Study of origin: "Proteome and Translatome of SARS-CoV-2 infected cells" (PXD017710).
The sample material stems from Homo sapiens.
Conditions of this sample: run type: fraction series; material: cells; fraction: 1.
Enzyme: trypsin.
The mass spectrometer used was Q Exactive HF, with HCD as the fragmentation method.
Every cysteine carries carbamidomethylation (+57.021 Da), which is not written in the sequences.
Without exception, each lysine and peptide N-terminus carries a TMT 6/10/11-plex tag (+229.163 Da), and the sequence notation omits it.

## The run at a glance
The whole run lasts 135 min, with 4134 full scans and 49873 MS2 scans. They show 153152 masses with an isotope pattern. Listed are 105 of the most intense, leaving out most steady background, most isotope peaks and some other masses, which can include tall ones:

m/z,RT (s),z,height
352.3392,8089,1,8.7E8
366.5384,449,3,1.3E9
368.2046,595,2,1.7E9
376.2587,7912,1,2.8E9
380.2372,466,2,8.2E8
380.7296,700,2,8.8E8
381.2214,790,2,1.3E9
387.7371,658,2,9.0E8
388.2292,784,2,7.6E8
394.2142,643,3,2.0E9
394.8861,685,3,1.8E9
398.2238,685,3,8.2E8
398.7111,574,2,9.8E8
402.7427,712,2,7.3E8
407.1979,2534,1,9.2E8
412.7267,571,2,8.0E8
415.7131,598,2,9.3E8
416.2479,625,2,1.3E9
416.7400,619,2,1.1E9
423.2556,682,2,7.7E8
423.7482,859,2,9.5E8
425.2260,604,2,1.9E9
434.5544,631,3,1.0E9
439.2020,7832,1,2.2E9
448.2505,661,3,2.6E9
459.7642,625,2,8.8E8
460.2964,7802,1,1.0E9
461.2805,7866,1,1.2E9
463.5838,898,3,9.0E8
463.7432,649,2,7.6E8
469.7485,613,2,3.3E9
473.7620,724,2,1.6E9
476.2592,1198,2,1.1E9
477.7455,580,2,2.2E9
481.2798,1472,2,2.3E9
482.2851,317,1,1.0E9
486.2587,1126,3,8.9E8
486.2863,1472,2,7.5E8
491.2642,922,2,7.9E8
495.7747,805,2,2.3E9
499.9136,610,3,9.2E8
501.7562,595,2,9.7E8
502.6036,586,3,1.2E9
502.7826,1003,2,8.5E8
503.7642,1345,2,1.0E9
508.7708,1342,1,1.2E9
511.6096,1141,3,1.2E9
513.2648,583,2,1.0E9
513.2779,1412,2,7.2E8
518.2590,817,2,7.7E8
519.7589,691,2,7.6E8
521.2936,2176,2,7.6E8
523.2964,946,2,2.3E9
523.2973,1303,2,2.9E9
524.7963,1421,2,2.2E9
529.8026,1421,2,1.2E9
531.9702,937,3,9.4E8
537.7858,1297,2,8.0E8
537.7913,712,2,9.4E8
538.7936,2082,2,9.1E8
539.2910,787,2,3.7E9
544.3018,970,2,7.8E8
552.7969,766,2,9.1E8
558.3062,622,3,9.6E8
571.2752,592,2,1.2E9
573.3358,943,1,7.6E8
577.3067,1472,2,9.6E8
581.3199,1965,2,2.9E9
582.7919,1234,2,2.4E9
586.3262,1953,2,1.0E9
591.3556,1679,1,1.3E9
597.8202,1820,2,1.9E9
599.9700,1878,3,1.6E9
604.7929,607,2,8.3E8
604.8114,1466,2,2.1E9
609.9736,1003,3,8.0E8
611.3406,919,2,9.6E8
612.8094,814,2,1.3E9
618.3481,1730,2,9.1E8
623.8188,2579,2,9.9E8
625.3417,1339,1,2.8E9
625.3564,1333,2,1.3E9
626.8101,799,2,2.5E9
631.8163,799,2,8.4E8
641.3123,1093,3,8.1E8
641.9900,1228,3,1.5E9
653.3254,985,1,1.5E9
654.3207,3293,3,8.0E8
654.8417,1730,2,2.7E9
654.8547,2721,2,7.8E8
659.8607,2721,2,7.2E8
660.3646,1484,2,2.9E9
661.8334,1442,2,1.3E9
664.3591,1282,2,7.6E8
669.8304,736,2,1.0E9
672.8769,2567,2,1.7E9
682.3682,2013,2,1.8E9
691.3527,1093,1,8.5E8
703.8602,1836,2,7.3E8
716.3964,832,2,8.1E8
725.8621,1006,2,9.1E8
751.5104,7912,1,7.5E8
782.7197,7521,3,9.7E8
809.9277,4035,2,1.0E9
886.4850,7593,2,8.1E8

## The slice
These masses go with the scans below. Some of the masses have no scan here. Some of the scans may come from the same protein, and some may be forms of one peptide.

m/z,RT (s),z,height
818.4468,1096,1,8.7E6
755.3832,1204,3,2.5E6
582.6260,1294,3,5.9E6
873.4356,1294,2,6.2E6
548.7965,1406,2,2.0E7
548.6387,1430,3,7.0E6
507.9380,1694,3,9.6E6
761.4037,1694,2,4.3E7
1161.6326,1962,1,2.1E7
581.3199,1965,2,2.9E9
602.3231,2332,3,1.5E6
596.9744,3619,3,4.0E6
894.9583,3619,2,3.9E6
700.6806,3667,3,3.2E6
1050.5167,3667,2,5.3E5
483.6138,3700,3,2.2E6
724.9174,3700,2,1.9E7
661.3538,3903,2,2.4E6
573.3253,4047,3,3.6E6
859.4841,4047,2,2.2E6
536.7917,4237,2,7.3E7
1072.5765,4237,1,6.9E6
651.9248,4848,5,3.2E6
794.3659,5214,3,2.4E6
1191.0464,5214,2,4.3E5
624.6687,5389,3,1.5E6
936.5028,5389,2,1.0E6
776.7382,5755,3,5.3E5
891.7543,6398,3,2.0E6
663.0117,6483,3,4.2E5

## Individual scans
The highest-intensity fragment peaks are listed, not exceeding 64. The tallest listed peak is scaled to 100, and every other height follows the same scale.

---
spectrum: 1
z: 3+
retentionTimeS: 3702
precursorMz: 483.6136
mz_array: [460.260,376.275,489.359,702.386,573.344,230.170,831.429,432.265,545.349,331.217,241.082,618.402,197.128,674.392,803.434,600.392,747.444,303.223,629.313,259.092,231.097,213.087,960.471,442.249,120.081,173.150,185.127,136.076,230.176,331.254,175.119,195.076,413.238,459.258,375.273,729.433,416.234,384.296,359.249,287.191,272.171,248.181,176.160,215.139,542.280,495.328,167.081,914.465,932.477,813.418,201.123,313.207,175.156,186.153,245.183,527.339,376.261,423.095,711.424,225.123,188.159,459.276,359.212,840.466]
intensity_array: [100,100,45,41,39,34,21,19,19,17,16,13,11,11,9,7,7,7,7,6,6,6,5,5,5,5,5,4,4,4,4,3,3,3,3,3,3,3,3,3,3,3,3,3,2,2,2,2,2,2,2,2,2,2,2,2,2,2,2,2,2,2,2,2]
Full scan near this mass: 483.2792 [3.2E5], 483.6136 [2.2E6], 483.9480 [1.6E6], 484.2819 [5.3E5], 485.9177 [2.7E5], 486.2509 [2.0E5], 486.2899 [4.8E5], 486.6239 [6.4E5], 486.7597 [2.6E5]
Best candidate: TEIEEELK
Assignment confidence: 99%
Assigned peaks: b2 at 460.26, y1 at 376.28, y2 at 489.36, b4 at 702.39, b3 at 573.34, intact tag at 230.17, b5 at 831.43, a2 at 432.27, a3 at 545.35, b1 at 331.22, EE-H2O internal at 241.08, y3 at 618.40, a4 at 674.39, a5 at 803.43, y3-H2O at 600.39, y4 at 747.44, a1 at 303.22, EE internal at 259.09, EE-CO internal at 231.10, b6 at 960.47, b2-H2O at 442.25, y4-H2O at 729.43, y1-NH3 at 359.25, a6 at 932.48, b5-H2O at 813.42, y2(2+) at 245.18

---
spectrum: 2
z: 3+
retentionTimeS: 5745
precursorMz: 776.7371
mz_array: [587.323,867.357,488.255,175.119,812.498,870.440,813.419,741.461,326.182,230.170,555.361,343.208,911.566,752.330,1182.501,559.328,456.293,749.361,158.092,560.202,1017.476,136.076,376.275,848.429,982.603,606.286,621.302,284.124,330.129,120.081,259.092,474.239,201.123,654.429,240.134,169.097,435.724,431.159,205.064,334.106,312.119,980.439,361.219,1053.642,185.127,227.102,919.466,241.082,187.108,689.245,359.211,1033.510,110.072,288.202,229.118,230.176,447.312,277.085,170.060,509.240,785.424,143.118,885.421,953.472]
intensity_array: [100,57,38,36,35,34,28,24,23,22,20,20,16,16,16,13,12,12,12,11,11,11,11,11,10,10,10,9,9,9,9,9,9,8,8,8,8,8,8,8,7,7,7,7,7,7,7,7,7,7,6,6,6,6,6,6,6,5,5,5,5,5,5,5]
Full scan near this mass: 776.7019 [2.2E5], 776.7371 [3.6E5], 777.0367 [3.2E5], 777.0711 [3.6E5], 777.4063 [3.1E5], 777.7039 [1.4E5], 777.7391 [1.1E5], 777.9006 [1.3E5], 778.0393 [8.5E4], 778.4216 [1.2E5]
Best candidate: EEVPEGM(ox)EEAAVASVVLPAR
Assignment confidence: 99%
Assigned peaks: b3 at 587.32, b2 at 488.26, y1 at 175.12, y8 at 812.50, b6 at 870.44, b5 at 813.42, y7 at 741.46, y3-NH3 at 326.18, intact tag at 230.17, y5 at 555.36, y3 at 343.21, y9 at 911.57, a3 at 559.33, y4 at 456.29, y1-NH3 at 158.09, PEGM(ox)E internal at 560.20, b7 at 1017.48, y10 at 982.60, PEG internal at 284.12, EEA internal at 330.13, EE internal at 259.09, EV-CO internal at 201.12, y6 at 654.43, PA internal at 169.10, PEGM(ox) internal at 431.16, GM(ox) internal at 205.06, EGM(ox) internal at 334.11, EEA-H2O internal at 312.12, y11 at 1053.64, PE internal at 227.10, EE-H2O internal at 241.08, SV internal at 187.11, PEGM(ox)EE internal at 689.25, b1 at 359.21, EV internal at 229.12, M(ox)E internal at 277.09, a5 at 785.42, b7-CH4SO at 953.47

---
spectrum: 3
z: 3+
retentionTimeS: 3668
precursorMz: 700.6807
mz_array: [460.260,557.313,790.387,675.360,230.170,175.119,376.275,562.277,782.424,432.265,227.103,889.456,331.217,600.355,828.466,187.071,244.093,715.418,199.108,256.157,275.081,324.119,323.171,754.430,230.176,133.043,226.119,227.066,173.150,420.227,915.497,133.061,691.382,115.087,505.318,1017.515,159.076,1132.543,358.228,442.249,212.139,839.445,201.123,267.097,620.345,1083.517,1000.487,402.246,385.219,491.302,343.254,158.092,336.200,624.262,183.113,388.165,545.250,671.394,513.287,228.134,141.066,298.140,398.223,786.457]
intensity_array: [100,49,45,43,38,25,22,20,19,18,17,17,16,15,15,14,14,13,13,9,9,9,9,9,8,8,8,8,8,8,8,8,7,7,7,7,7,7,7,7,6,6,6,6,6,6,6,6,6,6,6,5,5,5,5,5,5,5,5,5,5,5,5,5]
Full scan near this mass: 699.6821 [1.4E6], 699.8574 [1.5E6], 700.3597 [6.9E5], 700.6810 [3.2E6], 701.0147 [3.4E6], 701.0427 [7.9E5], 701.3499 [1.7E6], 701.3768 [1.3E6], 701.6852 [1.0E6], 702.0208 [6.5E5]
Best candidate: TEPPQGEDQVDICNLR
Assignment confidence: 99%
Assigned peaks: b2 at 460.26, b3 at 557.31, y6 at 790.39, y5 at 675.36, intact tag at 230.17, y1 at 175.12, y4 at 562.28, b5 at 782.42, a2 at 432.27, EP internal at 227.10, y7 at 889.46, b1 at 331.22, GE internal at 187.07, DQ internal at 244.09, EP-CO internal at 199.11, CN internal at 275.08, PPQ internal at 323.17, a5 at 754.43, immonium C(cam) at 133.04, PQ internal at 226.12, y8 at 1017.52, GE-CO internal at 159.08, y9 at 1132.54, b2-H2O at 442.25, b6 at 839.45, b8 at 1083.52, y8-NH3 at 1000.49, y3 at 402.25, y3-NH3 at 385.22, y1-NH3 at 158.09, PPQGED internal at 624.26, ICN internal at 388.17, y4-NH3 at 545.25, QV internal at 228.13

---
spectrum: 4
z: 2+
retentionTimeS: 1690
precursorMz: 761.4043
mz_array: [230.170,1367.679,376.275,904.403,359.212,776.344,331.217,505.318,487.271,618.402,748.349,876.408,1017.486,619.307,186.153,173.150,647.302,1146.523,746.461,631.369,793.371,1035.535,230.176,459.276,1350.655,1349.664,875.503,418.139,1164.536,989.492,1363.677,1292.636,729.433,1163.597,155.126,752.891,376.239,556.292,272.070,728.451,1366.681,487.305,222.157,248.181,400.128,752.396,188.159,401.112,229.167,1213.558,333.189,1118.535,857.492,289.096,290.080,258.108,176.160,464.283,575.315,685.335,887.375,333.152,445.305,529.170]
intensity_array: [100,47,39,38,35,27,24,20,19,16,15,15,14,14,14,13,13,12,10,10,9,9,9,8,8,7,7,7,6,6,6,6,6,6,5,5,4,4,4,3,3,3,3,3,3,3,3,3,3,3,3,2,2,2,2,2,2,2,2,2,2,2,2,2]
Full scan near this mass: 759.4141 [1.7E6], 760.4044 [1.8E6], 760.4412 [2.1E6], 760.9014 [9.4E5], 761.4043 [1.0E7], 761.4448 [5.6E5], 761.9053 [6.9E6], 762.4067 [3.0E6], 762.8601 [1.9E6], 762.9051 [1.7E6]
Best candidate: EQCEQLEK
Assignment confidence: 99%
Assigned peaks: intact tag at 230.17, y1 at 376.28, b5 at 904.40, b1 at 359.21, b4 at 776.34, a1 at 331.22, y2 at 505.32, b2 at 487.27, y3 at 618.40, a4 at 748.35, a5 at 876.41, b6 at 1017.49, a3 at 619.31, b3 at 647.30, b7 at 1146.52, y4 at 746.46, y6 at 1035.54, a2 at 459.28, y5 at 875.50, QCE internal at 418.14, a6 at 989.49, y4-NH3 at 729.43, y7 at 1163.60, prec-NH3(2+) at 752.89, CE-H2O internal at 272.07, y4-H2O at 728.45, y2-H2O at 487.31, QCE-H2O internal at 400.13, prec-H2O(2+) at 752.40, a7 at 1118.54, y5-H2O at 857.49, QC internal at 289.10, CE internal at 290.08, EQ internal at 258.11, b5-NH3 at 887.38

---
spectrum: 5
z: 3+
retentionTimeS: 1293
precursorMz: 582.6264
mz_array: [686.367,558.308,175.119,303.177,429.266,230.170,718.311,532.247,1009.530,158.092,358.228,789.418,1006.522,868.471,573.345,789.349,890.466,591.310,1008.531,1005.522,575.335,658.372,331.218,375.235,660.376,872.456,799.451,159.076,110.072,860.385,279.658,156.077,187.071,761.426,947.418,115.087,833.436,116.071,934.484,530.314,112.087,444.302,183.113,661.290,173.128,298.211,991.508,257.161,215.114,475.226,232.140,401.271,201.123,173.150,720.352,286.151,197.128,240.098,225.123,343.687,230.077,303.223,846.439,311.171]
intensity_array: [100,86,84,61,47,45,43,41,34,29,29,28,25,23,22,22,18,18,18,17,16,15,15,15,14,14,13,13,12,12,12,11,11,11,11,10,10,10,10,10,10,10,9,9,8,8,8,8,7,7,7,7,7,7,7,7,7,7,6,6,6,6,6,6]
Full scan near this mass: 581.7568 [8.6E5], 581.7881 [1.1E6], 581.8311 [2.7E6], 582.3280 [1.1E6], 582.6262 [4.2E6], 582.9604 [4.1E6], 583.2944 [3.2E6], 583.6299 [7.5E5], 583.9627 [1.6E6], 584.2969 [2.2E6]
Best candidate: QAEQLSAAGEGGDAGR
Assignment confidence: 99%
Assigned peaks: b4 at 686.37, b3 at 558.31, y1 at 175.12, y3 at 303.18, b2 at 429.27, intact tag at 230.17, y8 at 718.31, y6 at 532.25, y1-NH3 at 158.09, b1 at 358.23, b6-H2O at 868.47, y9 at 789.35, a4 at 658.37, b5 at 799.45, SA internal at 159.08, y10 at 860.39, GE internal at 187.07, y11 at 947.42, a3 at 530.31, immonium R-NH3 at 112.09, LS-H2O internal at 183.11, y7 at 661.29, LS-CO internal at 173.13, y2-NH3 at 215.11, y5 at 475.23, y2 at 232.14, a2 at 401.27, LS internal at 201.12, y3-NH3 at 286.15, GGD internal at 230.08
Further peaks fit a co-eluting peptide: TIESETVR (2+, m/z 582.33): y3 at 375.24, b2 at 444.30, b3 at 573.35, y5 at 591.31, b4 at 660.38, y6 at 720.35, b5 at 789.42, y7 at 833.44, b6 at 890.47

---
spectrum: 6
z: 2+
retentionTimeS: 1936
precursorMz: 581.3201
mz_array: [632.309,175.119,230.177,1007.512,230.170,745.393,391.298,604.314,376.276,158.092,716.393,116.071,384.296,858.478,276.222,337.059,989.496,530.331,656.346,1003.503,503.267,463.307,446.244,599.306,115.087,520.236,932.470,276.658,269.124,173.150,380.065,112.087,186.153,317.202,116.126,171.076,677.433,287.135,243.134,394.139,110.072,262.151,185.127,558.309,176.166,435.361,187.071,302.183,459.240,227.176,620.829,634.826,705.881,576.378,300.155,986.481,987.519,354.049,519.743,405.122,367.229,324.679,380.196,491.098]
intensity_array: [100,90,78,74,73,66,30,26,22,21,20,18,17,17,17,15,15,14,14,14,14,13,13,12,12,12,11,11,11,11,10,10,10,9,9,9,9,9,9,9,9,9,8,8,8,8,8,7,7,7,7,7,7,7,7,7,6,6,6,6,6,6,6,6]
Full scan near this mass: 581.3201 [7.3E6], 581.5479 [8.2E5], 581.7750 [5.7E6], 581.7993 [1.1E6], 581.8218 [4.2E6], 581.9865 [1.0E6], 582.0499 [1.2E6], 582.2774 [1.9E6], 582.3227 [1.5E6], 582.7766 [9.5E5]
Best candidate: SEGELLER
Assignment confidence: 99%
Assigned peaks: b4 at 632.31, y1 at 175.12, intact tag at 230.17, b5 at 745.39, a4 at 604.31, y1-NH3 at 158.09, y6 at 716.39, b6 at 858.48, y4 at 530.33, b3 at 503.27, b2 at 446.24, immonium R-NH3 at 112.09, b1 at 317.20, y2-NH3 at 287.14, GEL internal at 300.16, b7 at 987.52

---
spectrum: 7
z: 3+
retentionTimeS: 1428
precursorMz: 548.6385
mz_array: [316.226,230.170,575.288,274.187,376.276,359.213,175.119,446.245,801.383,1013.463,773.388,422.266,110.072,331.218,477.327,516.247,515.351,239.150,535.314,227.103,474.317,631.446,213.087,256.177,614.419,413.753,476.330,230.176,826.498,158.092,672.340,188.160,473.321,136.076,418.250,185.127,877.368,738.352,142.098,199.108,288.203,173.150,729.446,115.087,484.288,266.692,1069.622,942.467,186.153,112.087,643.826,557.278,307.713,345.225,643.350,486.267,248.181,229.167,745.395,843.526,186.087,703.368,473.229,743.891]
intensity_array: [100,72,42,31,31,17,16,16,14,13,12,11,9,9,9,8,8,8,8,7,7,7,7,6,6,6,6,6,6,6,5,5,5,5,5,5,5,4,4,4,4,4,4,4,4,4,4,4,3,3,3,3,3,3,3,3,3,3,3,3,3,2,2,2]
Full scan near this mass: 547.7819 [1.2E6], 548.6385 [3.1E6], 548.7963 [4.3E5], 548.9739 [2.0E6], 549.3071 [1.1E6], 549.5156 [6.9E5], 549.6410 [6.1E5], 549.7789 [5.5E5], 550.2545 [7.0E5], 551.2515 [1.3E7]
Best candidate: ESEPEPDVRK
Assignment confidence: 99%
Assigned peaks: y3(2+) at 316.23, intact tag at 230.17, b3 at 575.29, y1 at 376.28, b1 at 359.21, b2 at 446.25, b5 at 801.38, b7 at 1013.46, a5 at 773.39, y5(2+) at 422.27, a1 at 331.22, y2-NH3 at 515.35, y7(2+) at 535.31, EP internal at 227.10, y3 at 631.45, PD internal at 213.09, VR internal at 256.18, y3-NH3 at 614.42, y5-NH3(2+) at 413.75, y5-NH3 at 826.50, b4 at 672.34, a2 at 418.25, EP-CO internal at 199.11, y4-NH3 at 729.45, y2(2+) at 266.69, y7 at 1069.62, immonium R-NH3 at 112.09, b3-H2O at 557.28, y3-NH3(2+) at 307.71, y9(2+) at 643.35, y5 at 843.53

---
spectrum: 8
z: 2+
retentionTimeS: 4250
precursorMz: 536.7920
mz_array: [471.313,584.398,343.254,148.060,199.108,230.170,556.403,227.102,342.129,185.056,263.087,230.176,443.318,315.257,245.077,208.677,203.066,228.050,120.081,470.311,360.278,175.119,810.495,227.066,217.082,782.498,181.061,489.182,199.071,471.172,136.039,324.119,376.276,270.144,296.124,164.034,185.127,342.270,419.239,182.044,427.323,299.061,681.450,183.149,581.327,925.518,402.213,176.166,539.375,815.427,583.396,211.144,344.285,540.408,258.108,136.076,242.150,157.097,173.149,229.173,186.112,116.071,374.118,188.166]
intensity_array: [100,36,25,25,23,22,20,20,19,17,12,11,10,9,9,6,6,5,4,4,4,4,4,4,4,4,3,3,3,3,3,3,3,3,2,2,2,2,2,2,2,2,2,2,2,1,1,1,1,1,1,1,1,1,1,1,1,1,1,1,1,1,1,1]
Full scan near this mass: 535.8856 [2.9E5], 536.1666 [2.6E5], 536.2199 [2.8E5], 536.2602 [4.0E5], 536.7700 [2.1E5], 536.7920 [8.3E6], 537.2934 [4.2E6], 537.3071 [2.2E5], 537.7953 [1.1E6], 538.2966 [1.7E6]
Best candidate: IQLPEDE
Assignment confidence: 99%
Assigned peaks: b2 at 471.31, b3 at 584.40, b1 at 343.25, y1 at 148.06, PE-CO internal at 199.11, intact tag at 230.17, a3 at 556.40, PE internal at 227.10, PED internal at 342.13, y2 at 263.09, a2 at 443.32, a1 at 315.26, y2-H2O at 245.08, b5 at 810.50, a5 at 782.50, y4 at 489.18, y4-H2O at 471.17, PED-H2O internal at 324.12, b4 at 681.45, LP-CO internal at 183.15, b6 at 925.52, LP internal at 211.14, QL internal at 242.15, y3-H2O at 374.12

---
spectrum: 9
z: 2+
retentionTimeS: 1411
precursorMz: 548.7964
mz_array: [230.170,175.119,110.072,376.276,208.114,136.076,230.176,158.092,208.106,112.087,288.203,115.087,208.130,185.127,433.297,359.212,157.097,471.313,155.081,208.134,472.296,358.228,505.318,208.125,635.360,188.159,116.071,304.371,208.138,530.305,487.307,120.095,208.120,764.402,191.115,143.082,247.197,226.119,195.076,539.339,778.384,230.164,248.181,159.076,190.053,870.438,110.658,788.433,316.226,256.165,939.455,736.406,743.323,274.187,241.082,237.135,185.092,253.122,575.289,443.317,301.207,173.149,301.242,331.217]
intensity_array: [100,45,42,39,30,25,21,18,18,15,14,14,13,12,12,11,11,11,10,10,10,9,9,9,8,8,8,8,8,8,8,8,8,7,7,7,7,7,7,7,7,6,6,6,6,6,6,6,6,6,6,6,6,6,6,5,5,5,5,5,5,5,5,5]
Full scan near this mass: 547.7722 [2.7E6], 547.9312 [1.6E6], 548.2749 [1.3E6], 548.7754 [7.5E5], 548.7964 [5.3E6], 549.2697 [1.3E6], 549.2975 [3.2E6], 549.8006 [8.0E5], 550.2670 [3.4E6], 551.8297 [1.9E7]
Best candidate: ELYESAR
Assignment confidence: 90%
Assigned peaks: intact tag at 230.17, y1 at 175.12, immonium Y at 136.08, y1-NH3 at 158.09, immonium R-NH3 at 112.09, b1 at 359.21, b2 at 472.30, b3 at 635.36, b4 at 764.40, a4 at 736.41, a1 at 331.22

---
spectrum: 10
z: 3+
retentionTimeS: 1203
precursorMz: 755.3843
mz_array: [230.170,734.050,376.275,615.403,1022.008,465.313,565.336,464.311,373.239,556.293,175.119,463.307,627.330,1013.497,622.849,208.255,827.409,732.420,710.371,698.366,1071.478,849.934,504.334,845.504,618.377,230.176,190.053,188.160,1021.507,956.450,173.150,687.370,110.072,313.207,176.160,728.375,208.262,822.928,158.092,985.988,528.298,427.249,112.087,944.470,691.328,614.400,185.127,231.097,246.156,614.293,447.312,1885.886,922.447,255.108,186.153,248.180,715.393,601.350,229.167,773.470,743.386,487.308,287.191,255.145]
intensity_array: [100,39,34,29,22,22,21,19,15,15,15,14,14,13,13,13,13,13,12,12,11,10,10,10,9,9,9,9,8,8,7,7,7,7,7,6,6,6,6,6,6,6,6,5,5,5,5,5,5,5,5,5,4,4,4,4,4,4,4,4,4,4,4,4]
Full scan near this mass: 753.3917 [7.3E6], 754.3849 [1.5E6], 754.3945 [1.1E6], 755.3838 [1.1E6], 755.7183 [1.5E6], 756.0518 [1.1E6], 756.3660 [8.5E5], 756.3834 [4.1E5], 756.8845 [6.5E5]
Best candidate: M(ox)NEAAEEDRQLNNQK
Assignment confidence: 99%
Assigned peaks: intact tag at 230.17, prec-CH4SO(3+) at 734.05, y1 at 376.28, y7(2+) at 565.34, b3-CH4SO at 556.29, b4-CH4SO at 627.33, y8(2+) at 622.85, b6-CH4SO at 827.41, y4 at 732.42, b5-CH4SO at 698.37, b8-CH4SO at 1071.48, y2 at 504.33, y5 at 845.50, y3 at 618.38, b7-CH4SO at 956.45, y9(2+) at 687.37, y12(2+) at 822.93, b2-CH4SO at 427.25, immonium R-NH3 at 112.09, y14(2+) at 944.47, b4 at 691.33, y4-NH3 at 715.39, y3-NH3 at 601.35, y2-NH3 at 487.31

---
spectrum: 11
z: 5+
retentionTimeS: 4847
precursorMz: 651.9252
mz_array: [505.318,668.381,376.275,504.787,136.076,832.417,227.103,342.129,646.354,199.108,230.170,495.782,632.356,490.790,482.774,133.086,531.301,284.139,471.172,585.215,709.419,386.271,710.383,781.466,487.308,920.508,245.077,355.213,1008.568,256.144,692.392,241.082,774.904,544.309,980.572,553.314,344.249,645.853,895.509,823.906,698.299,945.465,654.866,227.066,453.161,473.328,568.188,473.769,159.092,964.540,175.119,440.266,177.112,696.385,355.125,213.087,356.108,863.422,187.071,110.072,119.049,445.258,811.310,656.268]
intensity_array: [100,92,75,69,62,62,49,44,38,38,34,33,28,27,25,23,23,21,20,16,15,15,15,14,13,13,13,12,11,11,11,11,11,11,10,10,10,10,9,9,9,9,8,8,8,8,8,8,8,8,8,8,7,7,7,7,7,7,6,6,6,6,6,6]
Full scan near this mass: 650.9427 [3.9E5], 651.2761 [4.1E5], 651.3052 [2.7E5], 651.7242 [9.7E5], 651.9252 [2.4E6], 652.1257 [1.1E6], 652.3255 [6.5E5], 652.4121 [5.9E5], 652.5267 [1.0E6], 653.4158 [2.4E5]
Best candidate: RPPEPTTPWQEDPEPEDENLYEK at M+1
Assignment confidence: 99%
Assigned peaks: y2 at 505.32, y3 at 668.38, y1 at 376.28, b7(2+) at 504.79, immonium Y at 136.08, b12(2+) at 832.42, PE internal at 227.10, EDP internal at 342.13, b9(2+) at 646.35, PT internal at 199.11, intact tag at 230.17, b7-H2O(2+) at 495.78, PW internal at 284.14, EDPE internal at 471.17, PEDEN internal at 585.22, b4 at 709.42, b1 at 386.27, b10(2+) at 710.38, y4 at 781.47, y2-H2O at 487.31, ED internal at 245.08, b4(2+) at 355.21, b7 at 1008.57, PW-CO internal at 256.14, b4-NH3 at 692.39, b11(2+) at 774.90, b8-H2O(2+) at 544.31, a7 at 980.57, b8(2+) at 553.31, y5 at 895.51, b12-NH3(2+) at 823.91, PEDENL internal at 698.30, b14(2+) at 945.47, ED-H2O internal at 227.07, immonium W at 159.09, DP internal at 213.09, b6-H2O(2+) at 445.26, PWQED internal at 656.27

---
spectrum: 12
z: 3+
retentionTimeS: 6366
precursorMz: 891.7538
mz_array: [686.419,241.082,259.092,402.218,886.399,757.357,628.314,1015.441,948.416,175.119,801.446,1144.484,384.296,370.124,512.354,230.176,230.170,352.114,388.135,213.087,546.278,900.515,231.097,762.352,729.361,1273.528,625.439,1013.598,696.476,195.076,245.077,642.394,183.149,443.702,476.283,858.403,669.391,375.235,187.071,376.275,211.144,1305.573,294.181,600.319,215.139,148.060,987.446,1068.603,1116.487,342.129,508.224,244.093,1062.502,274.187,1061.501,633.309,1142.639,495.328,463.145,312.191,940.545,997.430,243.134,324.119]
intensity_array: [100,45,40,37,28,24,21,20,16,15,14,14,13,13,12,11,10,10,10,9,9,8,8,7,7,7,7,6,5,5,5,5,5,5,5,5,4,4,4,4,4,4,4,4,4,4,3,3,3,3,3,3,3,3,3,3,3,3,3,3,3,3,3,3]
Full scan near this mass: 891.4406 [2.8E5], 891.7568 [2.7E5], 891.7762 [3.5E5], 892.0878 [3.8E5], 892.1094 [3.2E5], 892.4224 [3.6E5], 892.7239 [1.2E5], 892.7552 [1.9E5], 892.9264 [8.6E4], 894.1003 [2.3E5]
Best candidate: GDPEEEEEEEEELVDPLTTVR
Assignment confidence: 99%
Assigned peaks: y6 at 686.42, EE-H2O internal at 241.08, EE internal at 259.09, b2 at 402.22, b6 at 886.40, b5 at 757.36, b4 at 628.31, b7 at 1015.44, y1 at 175.12, y7 at 801.45, b8 at 1144.48, EEE-H2O internal at 370.12, intact tag at 230.17, EEE internal at 388.14, DP internal at 213.09, y8 at 900.52, EE-CO internal at 231.10, a5 at 729.36, b9 at 1273.53, y9 at 1013.60, PL-CO internal at 183.15, y4 at 476.28, a6 at 858.40, y6-NH3 at 669.39, y3 at 375.24, PL internal at 211.14, PLT-H2O internal at 294.18, a4 at 600.32, LT internal at 215.14, a7 at 987.45, a8 at 1116.49, DPE internal at 342.13, y2 at 274.19, y10 at 1142.64, PLT internal at 312.19, b7-H2O at 997.43, EL internal at 243.13, DPE-H2O internal at 324.12

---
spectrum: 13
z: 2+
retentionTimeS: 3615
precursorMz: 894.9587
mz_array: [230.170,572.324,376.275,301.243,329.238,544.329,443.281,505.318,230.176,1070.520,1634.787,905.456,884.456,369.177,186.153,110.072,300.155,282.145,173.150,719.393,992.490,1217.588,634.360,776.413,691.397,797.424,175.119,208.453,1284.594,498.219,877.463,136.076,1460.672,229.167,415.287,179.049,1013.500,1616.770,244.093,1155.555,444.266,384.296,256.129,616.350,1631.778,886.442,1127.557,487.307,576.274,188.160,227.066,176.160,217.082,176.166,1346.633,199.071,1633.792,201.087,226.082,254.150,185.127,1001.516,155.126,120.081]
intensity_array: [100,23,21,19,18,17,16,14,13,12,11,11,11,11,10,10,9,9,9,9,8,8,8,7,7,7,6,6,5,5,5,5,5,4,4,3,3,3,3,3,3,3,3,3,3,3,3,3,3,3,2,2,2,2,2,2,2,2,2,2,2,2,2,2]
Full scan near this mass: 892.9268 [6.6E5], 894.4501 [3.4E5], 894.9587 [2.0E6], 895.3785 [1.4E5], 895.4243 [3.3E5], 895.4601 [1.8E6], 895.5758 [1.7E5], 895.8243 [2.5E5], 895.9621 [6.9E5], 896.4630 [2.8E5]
Best candidate: VNEFGESYEEK
Assignment confidence: 99%
Assigned peaks: intact tag at 230.17, b3 at 572.32, y1 at 376.28, a1 at 301.24, b1 at 329.24, a3 at 544.33, b2 at 443.28, y2 at 505.32, y7 at 1070.52, b6 at 905.46, y5 at 884.46, b4 at 719.39, b7 at 992.49, y8 at 1217.59, y3 at 634.36, b5 at 776.41, a4 at 691.40, y4 at 797.42, b9 at 1284.59, a6 at 877.46, immonium Y at 136.08, y10 at 1460.67, a2 at 415.29, y6 at 1013.50, NE internal at 244.09, b8 at 1155.56, y3-H2O at 616.35, prec-NH3(2+) at 886.44, a8 at 1127.56, y2-H2O at 487.31, ES internal at 217.08, y9 at 1346.63, ES-H2O internal at 199.07, NE-H2O internal at 226.08, immonium F at 120.08

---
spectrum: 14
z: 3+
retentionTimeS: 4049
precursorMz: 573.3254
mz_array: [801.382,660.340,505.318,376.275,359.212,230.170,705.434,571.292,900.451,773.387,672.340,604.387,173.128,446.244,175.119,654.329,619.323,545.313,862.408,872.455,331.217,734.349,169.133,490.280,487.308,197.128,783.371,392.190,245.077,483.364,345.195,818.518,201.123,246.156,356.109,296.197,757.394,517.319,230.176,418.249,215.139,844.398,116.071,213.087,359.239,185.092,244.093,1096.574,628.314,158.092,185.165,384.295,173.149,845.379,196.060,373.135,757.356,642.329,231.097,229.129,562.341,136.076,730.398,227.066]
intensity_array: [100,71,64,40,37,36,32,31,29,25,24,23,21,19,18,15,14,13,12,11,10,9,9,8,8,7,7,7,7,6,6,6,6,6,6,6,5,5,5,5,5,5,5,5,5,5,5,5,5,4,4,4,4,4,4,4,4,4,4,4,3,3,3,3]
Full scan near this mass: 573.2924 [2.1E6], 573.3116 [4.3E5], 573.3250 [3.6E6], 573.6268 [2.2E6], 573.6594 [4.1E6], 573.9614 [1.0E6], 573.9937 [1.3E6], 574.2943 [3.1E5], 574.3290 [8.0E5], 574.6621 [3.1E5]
Best candidate: EPDTEVITVEK
Assignment confidence: 99%
Assigned peaks: b5 at 801.38, y2 at 505.32, y1 at 376.28, b1 at 359.21, intact tag at 230.17, y4 at 705.43, b3 at 571.29, b6 at 900.45, a5 at 773.39, b4 at 672.34, y3 at 604.39, TV-CO internal at 173.13, b4-H2O at 654.33, a6 at 872.46, a1 at 331.22, y2-H2O at 487.31, IT-H2O internal at 197.13, b5-H2O at 783.37, y5 at 818.52, TV internal at 201.12, IT internal at 215.14, PD internal at 213.09, PD-CO internal at 185.09, b8-H2O at 1096.57, TE internal at 231.10
Further peaks fit a co-eluting peptide: DTVDPVQDEMLAR (3+, m/z 573.29): y1 at 175.12, y2 at 246.16, y3 at 359.24, b2 at 446.24, y4 at 490.28, b3 at 545.31, y5 at 619.32, b4 at 660.34, y6 at 734.35, b5 at 757.39, y7 at 862.41

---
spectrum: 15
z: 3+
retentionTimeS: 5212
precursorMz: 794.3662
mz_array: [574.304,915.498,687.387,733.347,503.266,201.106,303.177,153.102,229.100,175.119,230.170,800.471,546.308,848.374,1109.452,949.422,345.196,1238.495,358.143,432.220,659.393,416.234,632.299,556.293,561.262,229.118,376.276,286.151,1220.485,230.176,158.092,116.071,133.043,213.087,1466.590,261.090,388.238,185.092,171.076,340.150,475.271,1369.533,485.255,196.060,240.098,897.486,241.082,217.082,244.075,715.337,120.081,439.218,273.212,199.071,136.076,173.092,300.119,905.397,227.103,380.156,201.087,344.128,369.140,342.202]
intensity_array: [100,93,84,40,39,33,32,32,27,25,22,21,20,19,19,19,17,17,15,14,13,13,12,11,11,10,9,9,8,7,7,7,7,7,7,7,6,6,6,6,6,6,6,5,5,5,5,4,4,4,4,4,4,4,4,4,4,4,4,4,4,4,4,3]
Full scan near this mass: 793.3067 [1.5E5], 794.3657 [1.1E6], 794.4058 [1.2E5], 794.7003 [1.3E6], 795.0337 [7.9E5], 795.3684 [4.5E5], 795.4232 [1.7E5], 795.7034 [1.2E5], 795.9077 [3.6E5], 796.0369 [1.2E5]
Best candidate: DASALLDPMECTDTAEEQR
Assignment confidence: 99%
Assigned peaks: b4 at 574.30, b7 at 915.50, b5 at 687.39, y6 at 733.35, b3 at 503.27, PM-CO internal at 201.11, y2 at 303.18, PM internal at 229.10, y1 at 175.12, intact tag at 230.17, b6 at 800.47, a4 at 546.31, y7 at 848.37, y9 at 1109.45, y8 at 949.42, b1 at 345.20, y10 at 1238.50, PME internal at 358.14, y3 at 432.22, a5 at 659.39, b2 at 416.23, y5 at 632.30, b4-H2O at 556.29, y4 at 561.26, LD internal at 229.12, y2-NH3 at 286.15, y10-H2O at 1220.49, y1-NH3 at 158.09, immonium C(cam) at 133.04, DP internal at 213.09, y12 at 1466.59, ME internal at 261.09, a2 at 388.24, DP-CO internal at 185.09, a3 at 475.27, y11 at 1369.53, b3-H2O at 485.26, b7-H2O at 897.49, TD internal at 217.08, y6-H2O at 715.34, TD-H2O internal at 199.07, TA internal at 173.09, AE internal at 201.09, DPM internal at 344.13, LLD internal at 342.20

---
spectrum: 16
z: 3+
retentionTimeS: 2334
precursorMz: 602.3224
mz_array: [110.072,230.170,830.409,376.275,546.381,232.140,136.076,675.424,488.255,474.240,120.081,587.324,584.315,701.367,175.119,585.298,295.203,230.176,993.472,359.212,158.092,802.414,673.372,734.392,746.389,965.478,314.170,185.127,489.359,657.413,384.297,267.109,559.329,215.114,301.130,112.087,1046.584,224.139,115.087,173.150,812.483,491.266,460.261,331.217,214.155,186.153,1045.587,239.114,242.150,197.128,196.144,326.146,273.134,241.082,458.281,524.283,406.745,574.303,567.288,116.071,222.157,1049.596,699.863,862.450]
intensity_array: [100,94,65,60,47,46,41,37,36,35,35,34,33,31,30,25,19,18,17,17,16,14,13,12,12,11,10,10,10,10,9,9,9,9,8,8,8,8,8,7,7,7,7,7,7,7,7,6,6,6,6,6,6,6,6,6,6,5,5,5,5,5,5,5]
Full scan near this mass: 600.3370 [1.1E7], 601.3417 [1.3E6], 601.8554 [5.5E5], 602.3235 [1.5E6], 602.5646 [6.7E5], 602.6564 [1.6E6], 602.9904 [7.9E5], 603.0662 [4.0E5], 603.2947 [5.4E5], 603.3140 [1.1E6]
Best candidate: EDQVEYHEGLK
Assignment confidence: 99%
Assigned peaks: immonium H at 110.07, intact tag at 230.17, b5 at 830.41, y1 at 376.28, y3 at 546.38, immonium Y at 136.08, y4 at 675.42, b2 at 474.24, b4 at 701.37, b6 at 993.47, b1 at 359.21, a5 at 802.41, a4 at 673.37, a6 at 965.48, y2 at 489.36, y4-H2O at 657.41, HE internal at 267.11, YH internal at 301.13, y5 at 812.48, a1 at 331.22, HE-CO internal at 239.11, YH-CO internal at 273.13, y5(2+) at 406.75, a3 at 574.30

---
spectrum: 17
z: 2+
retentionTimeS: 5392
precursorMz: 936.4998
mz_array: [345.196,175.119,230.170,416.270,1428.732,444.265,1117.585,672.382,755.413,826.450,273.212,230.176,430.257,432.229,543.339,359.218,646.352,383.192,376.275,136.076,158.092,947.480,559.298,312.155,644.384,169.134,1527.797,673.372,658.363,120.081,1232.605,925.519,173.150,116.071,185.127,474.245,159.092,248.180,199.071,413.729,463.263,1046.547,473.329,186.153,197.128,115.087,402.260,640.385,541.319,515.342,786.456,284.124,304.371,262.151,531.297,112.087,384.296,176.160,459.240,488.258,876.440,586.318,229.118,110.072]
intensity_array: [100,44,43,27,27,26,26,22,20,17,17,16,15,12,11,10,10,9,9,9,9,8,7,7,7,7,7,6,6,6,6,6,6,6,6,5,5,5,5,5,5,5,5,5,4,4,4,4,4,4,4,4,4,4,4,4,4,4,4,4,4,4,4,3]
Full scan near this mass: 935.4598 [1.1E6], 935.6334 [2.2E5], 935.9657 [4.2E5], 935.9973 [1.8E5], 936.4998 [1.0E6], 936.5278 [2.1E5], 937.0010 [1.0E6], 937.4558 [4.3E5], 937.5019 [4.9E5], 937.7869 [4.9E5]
Best candidate: DVPVDAVATEAATIDR
Assignment confidence: 99%
Assigned peaks: b1 at 345.20, y1 at 175.12, intact tag at 230.17, a2 at 416.27, y14 at 1428.73, b2 at 444.27, y11 at 1117.59, b5 at 755.41, b6 at 826.45, y6 at 646.35, PVDA internal at 383.19, y1-NH3 at 158.09, y9 at 947.48, y11(2+) at 559.30, PVD internal at 312.16, VP-CO internal at 169.13, y15 at 1527.80, y12 at 1232.61, b7 at 925.52, y9(2+) at 474.25, y10 at 1046.55, VP internal at 197.13, b4 at 640.39, b3 at 541.32, immonium R-NH3 at 112.09, y8 at 876.44, ID internal at 229.12

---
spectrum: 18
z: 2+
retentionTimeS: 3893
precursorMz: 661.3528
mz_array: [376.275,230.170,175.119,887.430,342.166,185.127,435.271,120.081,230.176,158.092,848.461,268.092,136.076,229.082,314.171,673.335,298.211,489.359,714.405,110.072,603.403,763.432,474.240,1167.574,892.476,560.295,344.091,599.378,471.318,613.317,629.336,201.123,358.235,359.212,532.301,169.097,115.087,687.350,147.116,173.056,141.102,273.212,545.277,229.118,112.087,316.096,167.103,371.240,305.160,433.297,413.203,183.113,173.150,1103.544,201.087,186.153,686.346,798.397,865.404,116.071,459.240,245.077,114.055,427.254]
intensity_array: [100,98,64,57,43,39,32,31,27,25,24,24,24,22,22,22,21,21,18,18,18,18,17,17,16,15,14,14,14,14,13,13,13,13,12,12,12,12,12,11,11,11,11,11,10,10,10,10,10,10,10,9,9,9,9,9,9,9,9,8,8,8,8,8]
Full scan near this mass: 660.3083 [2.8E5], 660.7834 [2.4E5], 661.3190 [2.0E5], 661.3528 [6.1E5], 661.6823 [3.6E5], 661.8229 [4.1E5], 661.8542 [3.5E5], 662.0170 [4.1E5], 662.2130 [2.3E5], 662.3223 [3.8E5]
Best candidate: EDAQVDLFR
Assignment confidence: 99%
Assigned peaks: intact tag at 230.17, y1 at 175.12, b6 at 887.43, y3 at 435.27, immonium F at 120.08, y1-NH3 at 158.09, y7 at 848.46, b4 at 673.34, b2 at 474.24, b1 at 359.21, b3 at 545.28, immonium R-NH3 at 112.09, y2-NH3 at 305.16

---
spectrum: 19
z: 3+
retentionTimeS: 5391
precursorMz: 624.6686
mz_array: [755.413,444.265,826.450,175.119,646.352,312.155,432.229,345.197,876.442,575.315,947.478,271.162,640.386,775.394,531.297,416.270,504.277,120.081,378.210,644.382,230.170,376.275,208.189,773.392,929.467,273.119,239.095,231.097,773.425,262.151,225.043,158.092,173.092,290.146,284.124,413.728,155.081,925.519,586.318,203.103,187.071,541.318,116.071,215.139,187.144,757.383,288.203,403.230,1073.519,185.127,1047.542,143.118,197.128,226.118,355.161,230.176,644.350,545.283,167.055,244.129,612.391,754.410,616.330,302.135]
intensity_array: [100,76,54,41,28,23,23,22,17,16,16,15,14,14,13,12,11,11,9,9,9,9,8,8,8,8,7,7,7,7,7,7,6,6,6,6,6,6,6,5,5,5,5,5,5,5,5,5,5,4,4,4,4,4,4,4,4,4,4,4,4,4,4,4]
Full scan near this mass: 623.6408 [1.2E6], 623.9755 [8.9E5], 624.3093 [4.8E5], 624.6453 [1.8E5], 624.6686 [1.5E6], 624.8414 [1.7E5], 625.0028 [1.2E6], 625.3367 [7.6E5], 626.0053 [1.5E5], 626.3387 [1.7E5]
The same neutral mass as scan 17, in a different charge state and at about the same time. Recurring here: that scan's b4, b5, b6, b7, y1, y6, y8 and y9.
Best candidate: DVPVDAVATEAATIDR
Assignment confidence: 99%
Assigned peaks: b5 at 755.41, b2 at 444.27, b6 at 826.45, y1 at 175.12, y6 at 646.35, PVD internal at 312.16, b1 at 345.20, y8 at 876.44, y5 at 575.32, y9 at 947.48, b4 at 640.39, y7 at 775.39, a2 at 416.27, y4 at 504.28, intact tag at 230.17, y9-H2O at 929.47, y2-NH3 at 273.12, TE internal at 231.10, y1-NH3 at 158.09, AT internal at 173.09, y2 at 290.15, ATE-H2O internal at 284.12, AT-H2O internal at 155.08, b7 at 925.52, TE-CO internal at 203.10, DA internal at 187.07, b3 at 541.32, TI internal at 215.14, TI-CO internal at 187.14, y7-H2O at 757.38, y3 at 403.23, VP internal at 197.13, y4-NH3(2+) at 244.13, a4 at 612.39, ATE internal at 302.14

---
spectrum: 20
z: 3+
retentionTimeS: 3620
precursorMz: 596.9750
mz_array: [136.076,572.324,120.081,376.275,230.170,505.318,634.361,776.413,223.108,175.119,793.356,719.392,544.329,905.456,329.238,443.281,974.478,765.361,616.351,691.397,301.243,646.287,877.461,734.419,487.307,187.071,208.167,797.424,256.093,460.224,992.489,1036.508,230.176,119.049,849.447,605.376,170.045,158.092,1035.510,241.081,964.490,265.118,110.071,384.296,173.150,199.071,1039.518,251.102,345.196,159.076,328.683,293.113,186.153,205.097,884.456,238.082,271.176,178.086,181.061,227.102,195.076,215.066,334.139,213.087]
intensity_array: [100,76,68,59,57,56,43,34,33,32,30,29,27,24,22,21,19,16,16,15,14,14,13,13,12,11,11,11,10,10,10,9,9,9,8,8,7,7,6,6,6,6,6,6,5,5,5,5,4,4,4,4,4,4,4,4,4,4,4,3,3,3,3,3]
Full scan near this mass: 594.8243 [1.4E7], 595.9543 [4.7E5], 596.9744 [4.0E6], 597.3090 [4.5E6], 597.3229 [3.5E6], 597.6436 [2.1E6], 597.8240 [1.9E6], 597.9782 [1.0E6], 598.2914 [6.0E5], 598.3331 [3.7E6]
The same neutral mass as scan 13, in a different charge state and at about the same time. The peaks in common include scan 13's b5, b6, b7, y1, y2, y3, y4 and y5.
Best candidate: VNEFGESYEEK
Assignment confidence: 99%
Assigned peaks: immonium Y at 136.08, b3 at 572.32, immonium F at 120.08, y1 at 376.28, intact tag at 230.17, y2 at 505.32, y3 at 634.36, b5 at 776.41, SY-CO internal at 223.11, b4 at 719.39, a3 at 544.33, b6 at 905.46, b1 at 329.24, b2 at 443.28, b7-H2O at 974.48, y3-H2O at 616.35, a4 at 691.40, a1 at 301.24, a6 at 877.46, y2-H2O at 487.31, GE internal at 187.07, y4 at 797.42, b7 at 992.49, a7 at 964.49, YE-CO internal at 265.12, SY internal at 251.10, GE-CO internal at 159.08, YE internal at 293.11, FG internal at 205.10, y5 at 884.46, EFG internal at 334.14

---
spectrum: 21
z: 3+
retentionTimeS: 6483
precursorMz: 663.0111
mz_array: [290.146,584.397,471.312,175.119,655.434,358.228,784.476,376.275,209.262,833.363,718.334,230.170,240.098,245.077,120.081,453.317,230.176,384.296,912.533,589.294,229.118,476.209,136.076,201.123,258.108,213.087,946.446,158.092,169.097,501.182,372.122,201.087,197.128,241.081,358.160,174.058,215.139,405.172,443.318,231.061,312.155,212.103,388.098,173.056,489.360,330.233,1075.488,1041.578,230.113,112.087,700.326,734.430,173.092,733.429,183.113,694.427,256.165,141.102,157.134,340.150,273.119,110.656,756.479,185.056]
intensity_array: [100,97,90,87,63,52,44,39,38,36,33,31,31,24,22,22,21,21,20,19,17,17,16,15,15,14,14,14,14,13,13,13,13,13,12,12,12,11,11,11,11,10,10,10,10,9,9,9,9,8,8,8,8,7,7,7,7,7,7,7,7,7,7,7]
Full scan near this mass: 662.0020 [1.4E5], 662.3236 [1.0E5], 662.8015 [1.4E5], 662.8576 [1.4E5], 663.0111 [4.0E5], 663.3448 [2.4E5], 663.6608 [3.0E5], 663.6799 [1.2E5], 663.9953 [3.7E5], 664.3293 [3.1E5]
Best candidate: QLLAEQELDELADDR
Assignment confidence: 99%
Assigned peaks: y2 at 290.15, b3 at 584.40, b2 at 471.31, y1 at 175.12, b4 at 655.43, b1 at 358.23, b5 at 784.48, y7 at 833.36, y6 at 718.33, intact tag at 230.17, EQ-H2O internal at 240.10, DE internal at 245.08, b6 at 912.53, y5 at 589.29, LD internal at 229.12, y4 at 476.21, LD-CO internal at 201.12, EQ internal at 258.11, y8 at 946.45, y1-NH3 at 158.09, AE internal at 201.09, ELD internal at 358.16, y3 at 405.17, a2 at 443.32, DD internal at 231.06, a1 at 330.23, y9 at 1075.49, b7 at 1041.58, EQ-CO internal at 230.11, immonium R-NH3 at 112.09, y6-H2O at 700.33, AE-CO internal at 173.09, ELD-H2O internal at 340.15, y2-NH3 at 273.12, a5 at 756.48

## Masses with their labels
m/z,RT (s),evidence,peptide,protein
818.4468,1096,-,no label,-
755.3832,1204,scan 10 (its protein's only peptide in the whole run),M(ox)NEAAEEDRQLNNQK,IWS1 (rests on one peptide)
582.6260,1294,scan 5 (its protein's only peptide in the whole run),QAEQLSAAGEGGDAGR,PNO1 (rests on one peptide)
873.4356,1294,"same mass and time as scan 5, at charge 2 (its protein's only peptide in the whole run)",QAEQLSAAGEGGDAGR,PNO1 (rests on one peptide)
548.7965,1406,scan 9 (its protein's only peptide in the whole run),ELYESAR,DUSP9 (rests on one peptide)
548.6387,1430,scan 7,ESEPEPDVRK,AKAP10
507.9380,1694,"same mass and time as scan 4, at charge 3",EQCEQLEK,UQCRH (or a close relative)
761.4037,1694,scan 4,EQCEQLEK,UQCRH (or a close relative)
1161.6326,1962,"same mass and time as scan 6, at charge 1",SEGELLER,SH3PXD2B
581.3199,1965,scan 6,SEGELLER,SH3PXD2B
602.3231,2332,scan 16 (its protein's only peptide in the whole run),EDQVEYHEGLK,DOCK11 (rests on one peptide)
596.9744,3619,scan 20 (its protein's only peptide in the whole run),VNEFGESYEEK,CLPTM1L (rests on one peptide)
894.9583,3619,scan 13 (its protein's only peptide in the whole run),VNEFGESYEEK,CLPTM1L (rests on one peptide)
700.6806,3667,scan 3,TEPPQGEDQVDICNLR,SH3PXD2B
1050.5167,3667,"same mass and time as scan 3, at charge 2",TEPPQGEDQVDICNLR,SH3PXD2B
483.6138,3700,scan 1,TEIEEELK,BCL2L13
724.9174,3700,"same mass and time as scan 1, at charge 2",TEIEEELK,BCL2L13
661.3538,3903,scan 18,EDAQVDLFR,ABCC1
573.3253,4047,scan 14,EPDTEVITVEK,BCL2L13
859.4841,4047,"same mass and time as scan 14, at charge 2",EPDTEVITVEK,BCL2L13
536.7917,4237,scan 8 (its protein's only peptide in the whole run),IQLPEDE,NDUFB11 (rests on one peptide)
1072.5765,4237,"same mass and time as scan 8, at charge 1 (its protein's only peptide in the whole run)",IQLPEDE,NDUFB11 (rests on one peptide)
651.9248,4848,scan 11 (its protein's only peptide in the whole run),RPPEPTTPWQEDPEPEDENLYEK at M+1,NDUFB11 (rests on one peptide)
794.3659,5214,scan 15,DASALLDPMECTDTAEEQR,MCMBP
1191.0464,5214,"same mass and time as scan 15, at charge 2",DASALLDPMECTDTAEEQR,MCMBP
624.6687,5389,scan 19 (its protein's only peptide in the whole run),DVPVDAVATEAATIDR,DDX59 (rests on one peptide)
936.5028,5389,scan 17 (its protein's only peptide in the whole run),DVPVDAVATEAATIDR,DDX59 (rests on one peptide)
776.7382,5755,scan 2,EEVPEGM(ox)EEAAVASVVLPAR,BCL2L13
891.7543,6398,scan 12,GDPEEEEEEEEELVDPLTTVR,UQCRH (or a close relative)
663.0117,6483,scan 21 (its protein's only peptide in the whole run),QLLAEQELDELADDR,STX16 (rests on one peptide)

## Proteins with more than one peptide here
- Scans 1, 2 and 14: 3 peptides of Bcl-2-like protein 13 (BCL2L13, Q9BXK5). These scans cover residues 61-68, 313-332 and 359-369 of its 485 residues.
- Scans 3 and 6: 2 peptides of SH3 and PX domain-containing protein 2B (SH3PXD2B, A1X283). These scans cover residues 532-539 and 652-667 of its 911 residues.
- Scans 4 and 12: 2 peptides of Cytochrome b-c1 complex subunit 6, mitochondrial (UQCRH, P07919). These scans cover residues 14-42 of its 91 residues. Each could also come from a close relative.
- Scans 8 and 11: 2 peptides of NADH dehydrogenase [ubiquinone] 1 beta subcomplex subunit 11, mitochondrial (NDUFB11, Q9NX14). These scans cover residues 47-69 and 147-153 of its 153 residues.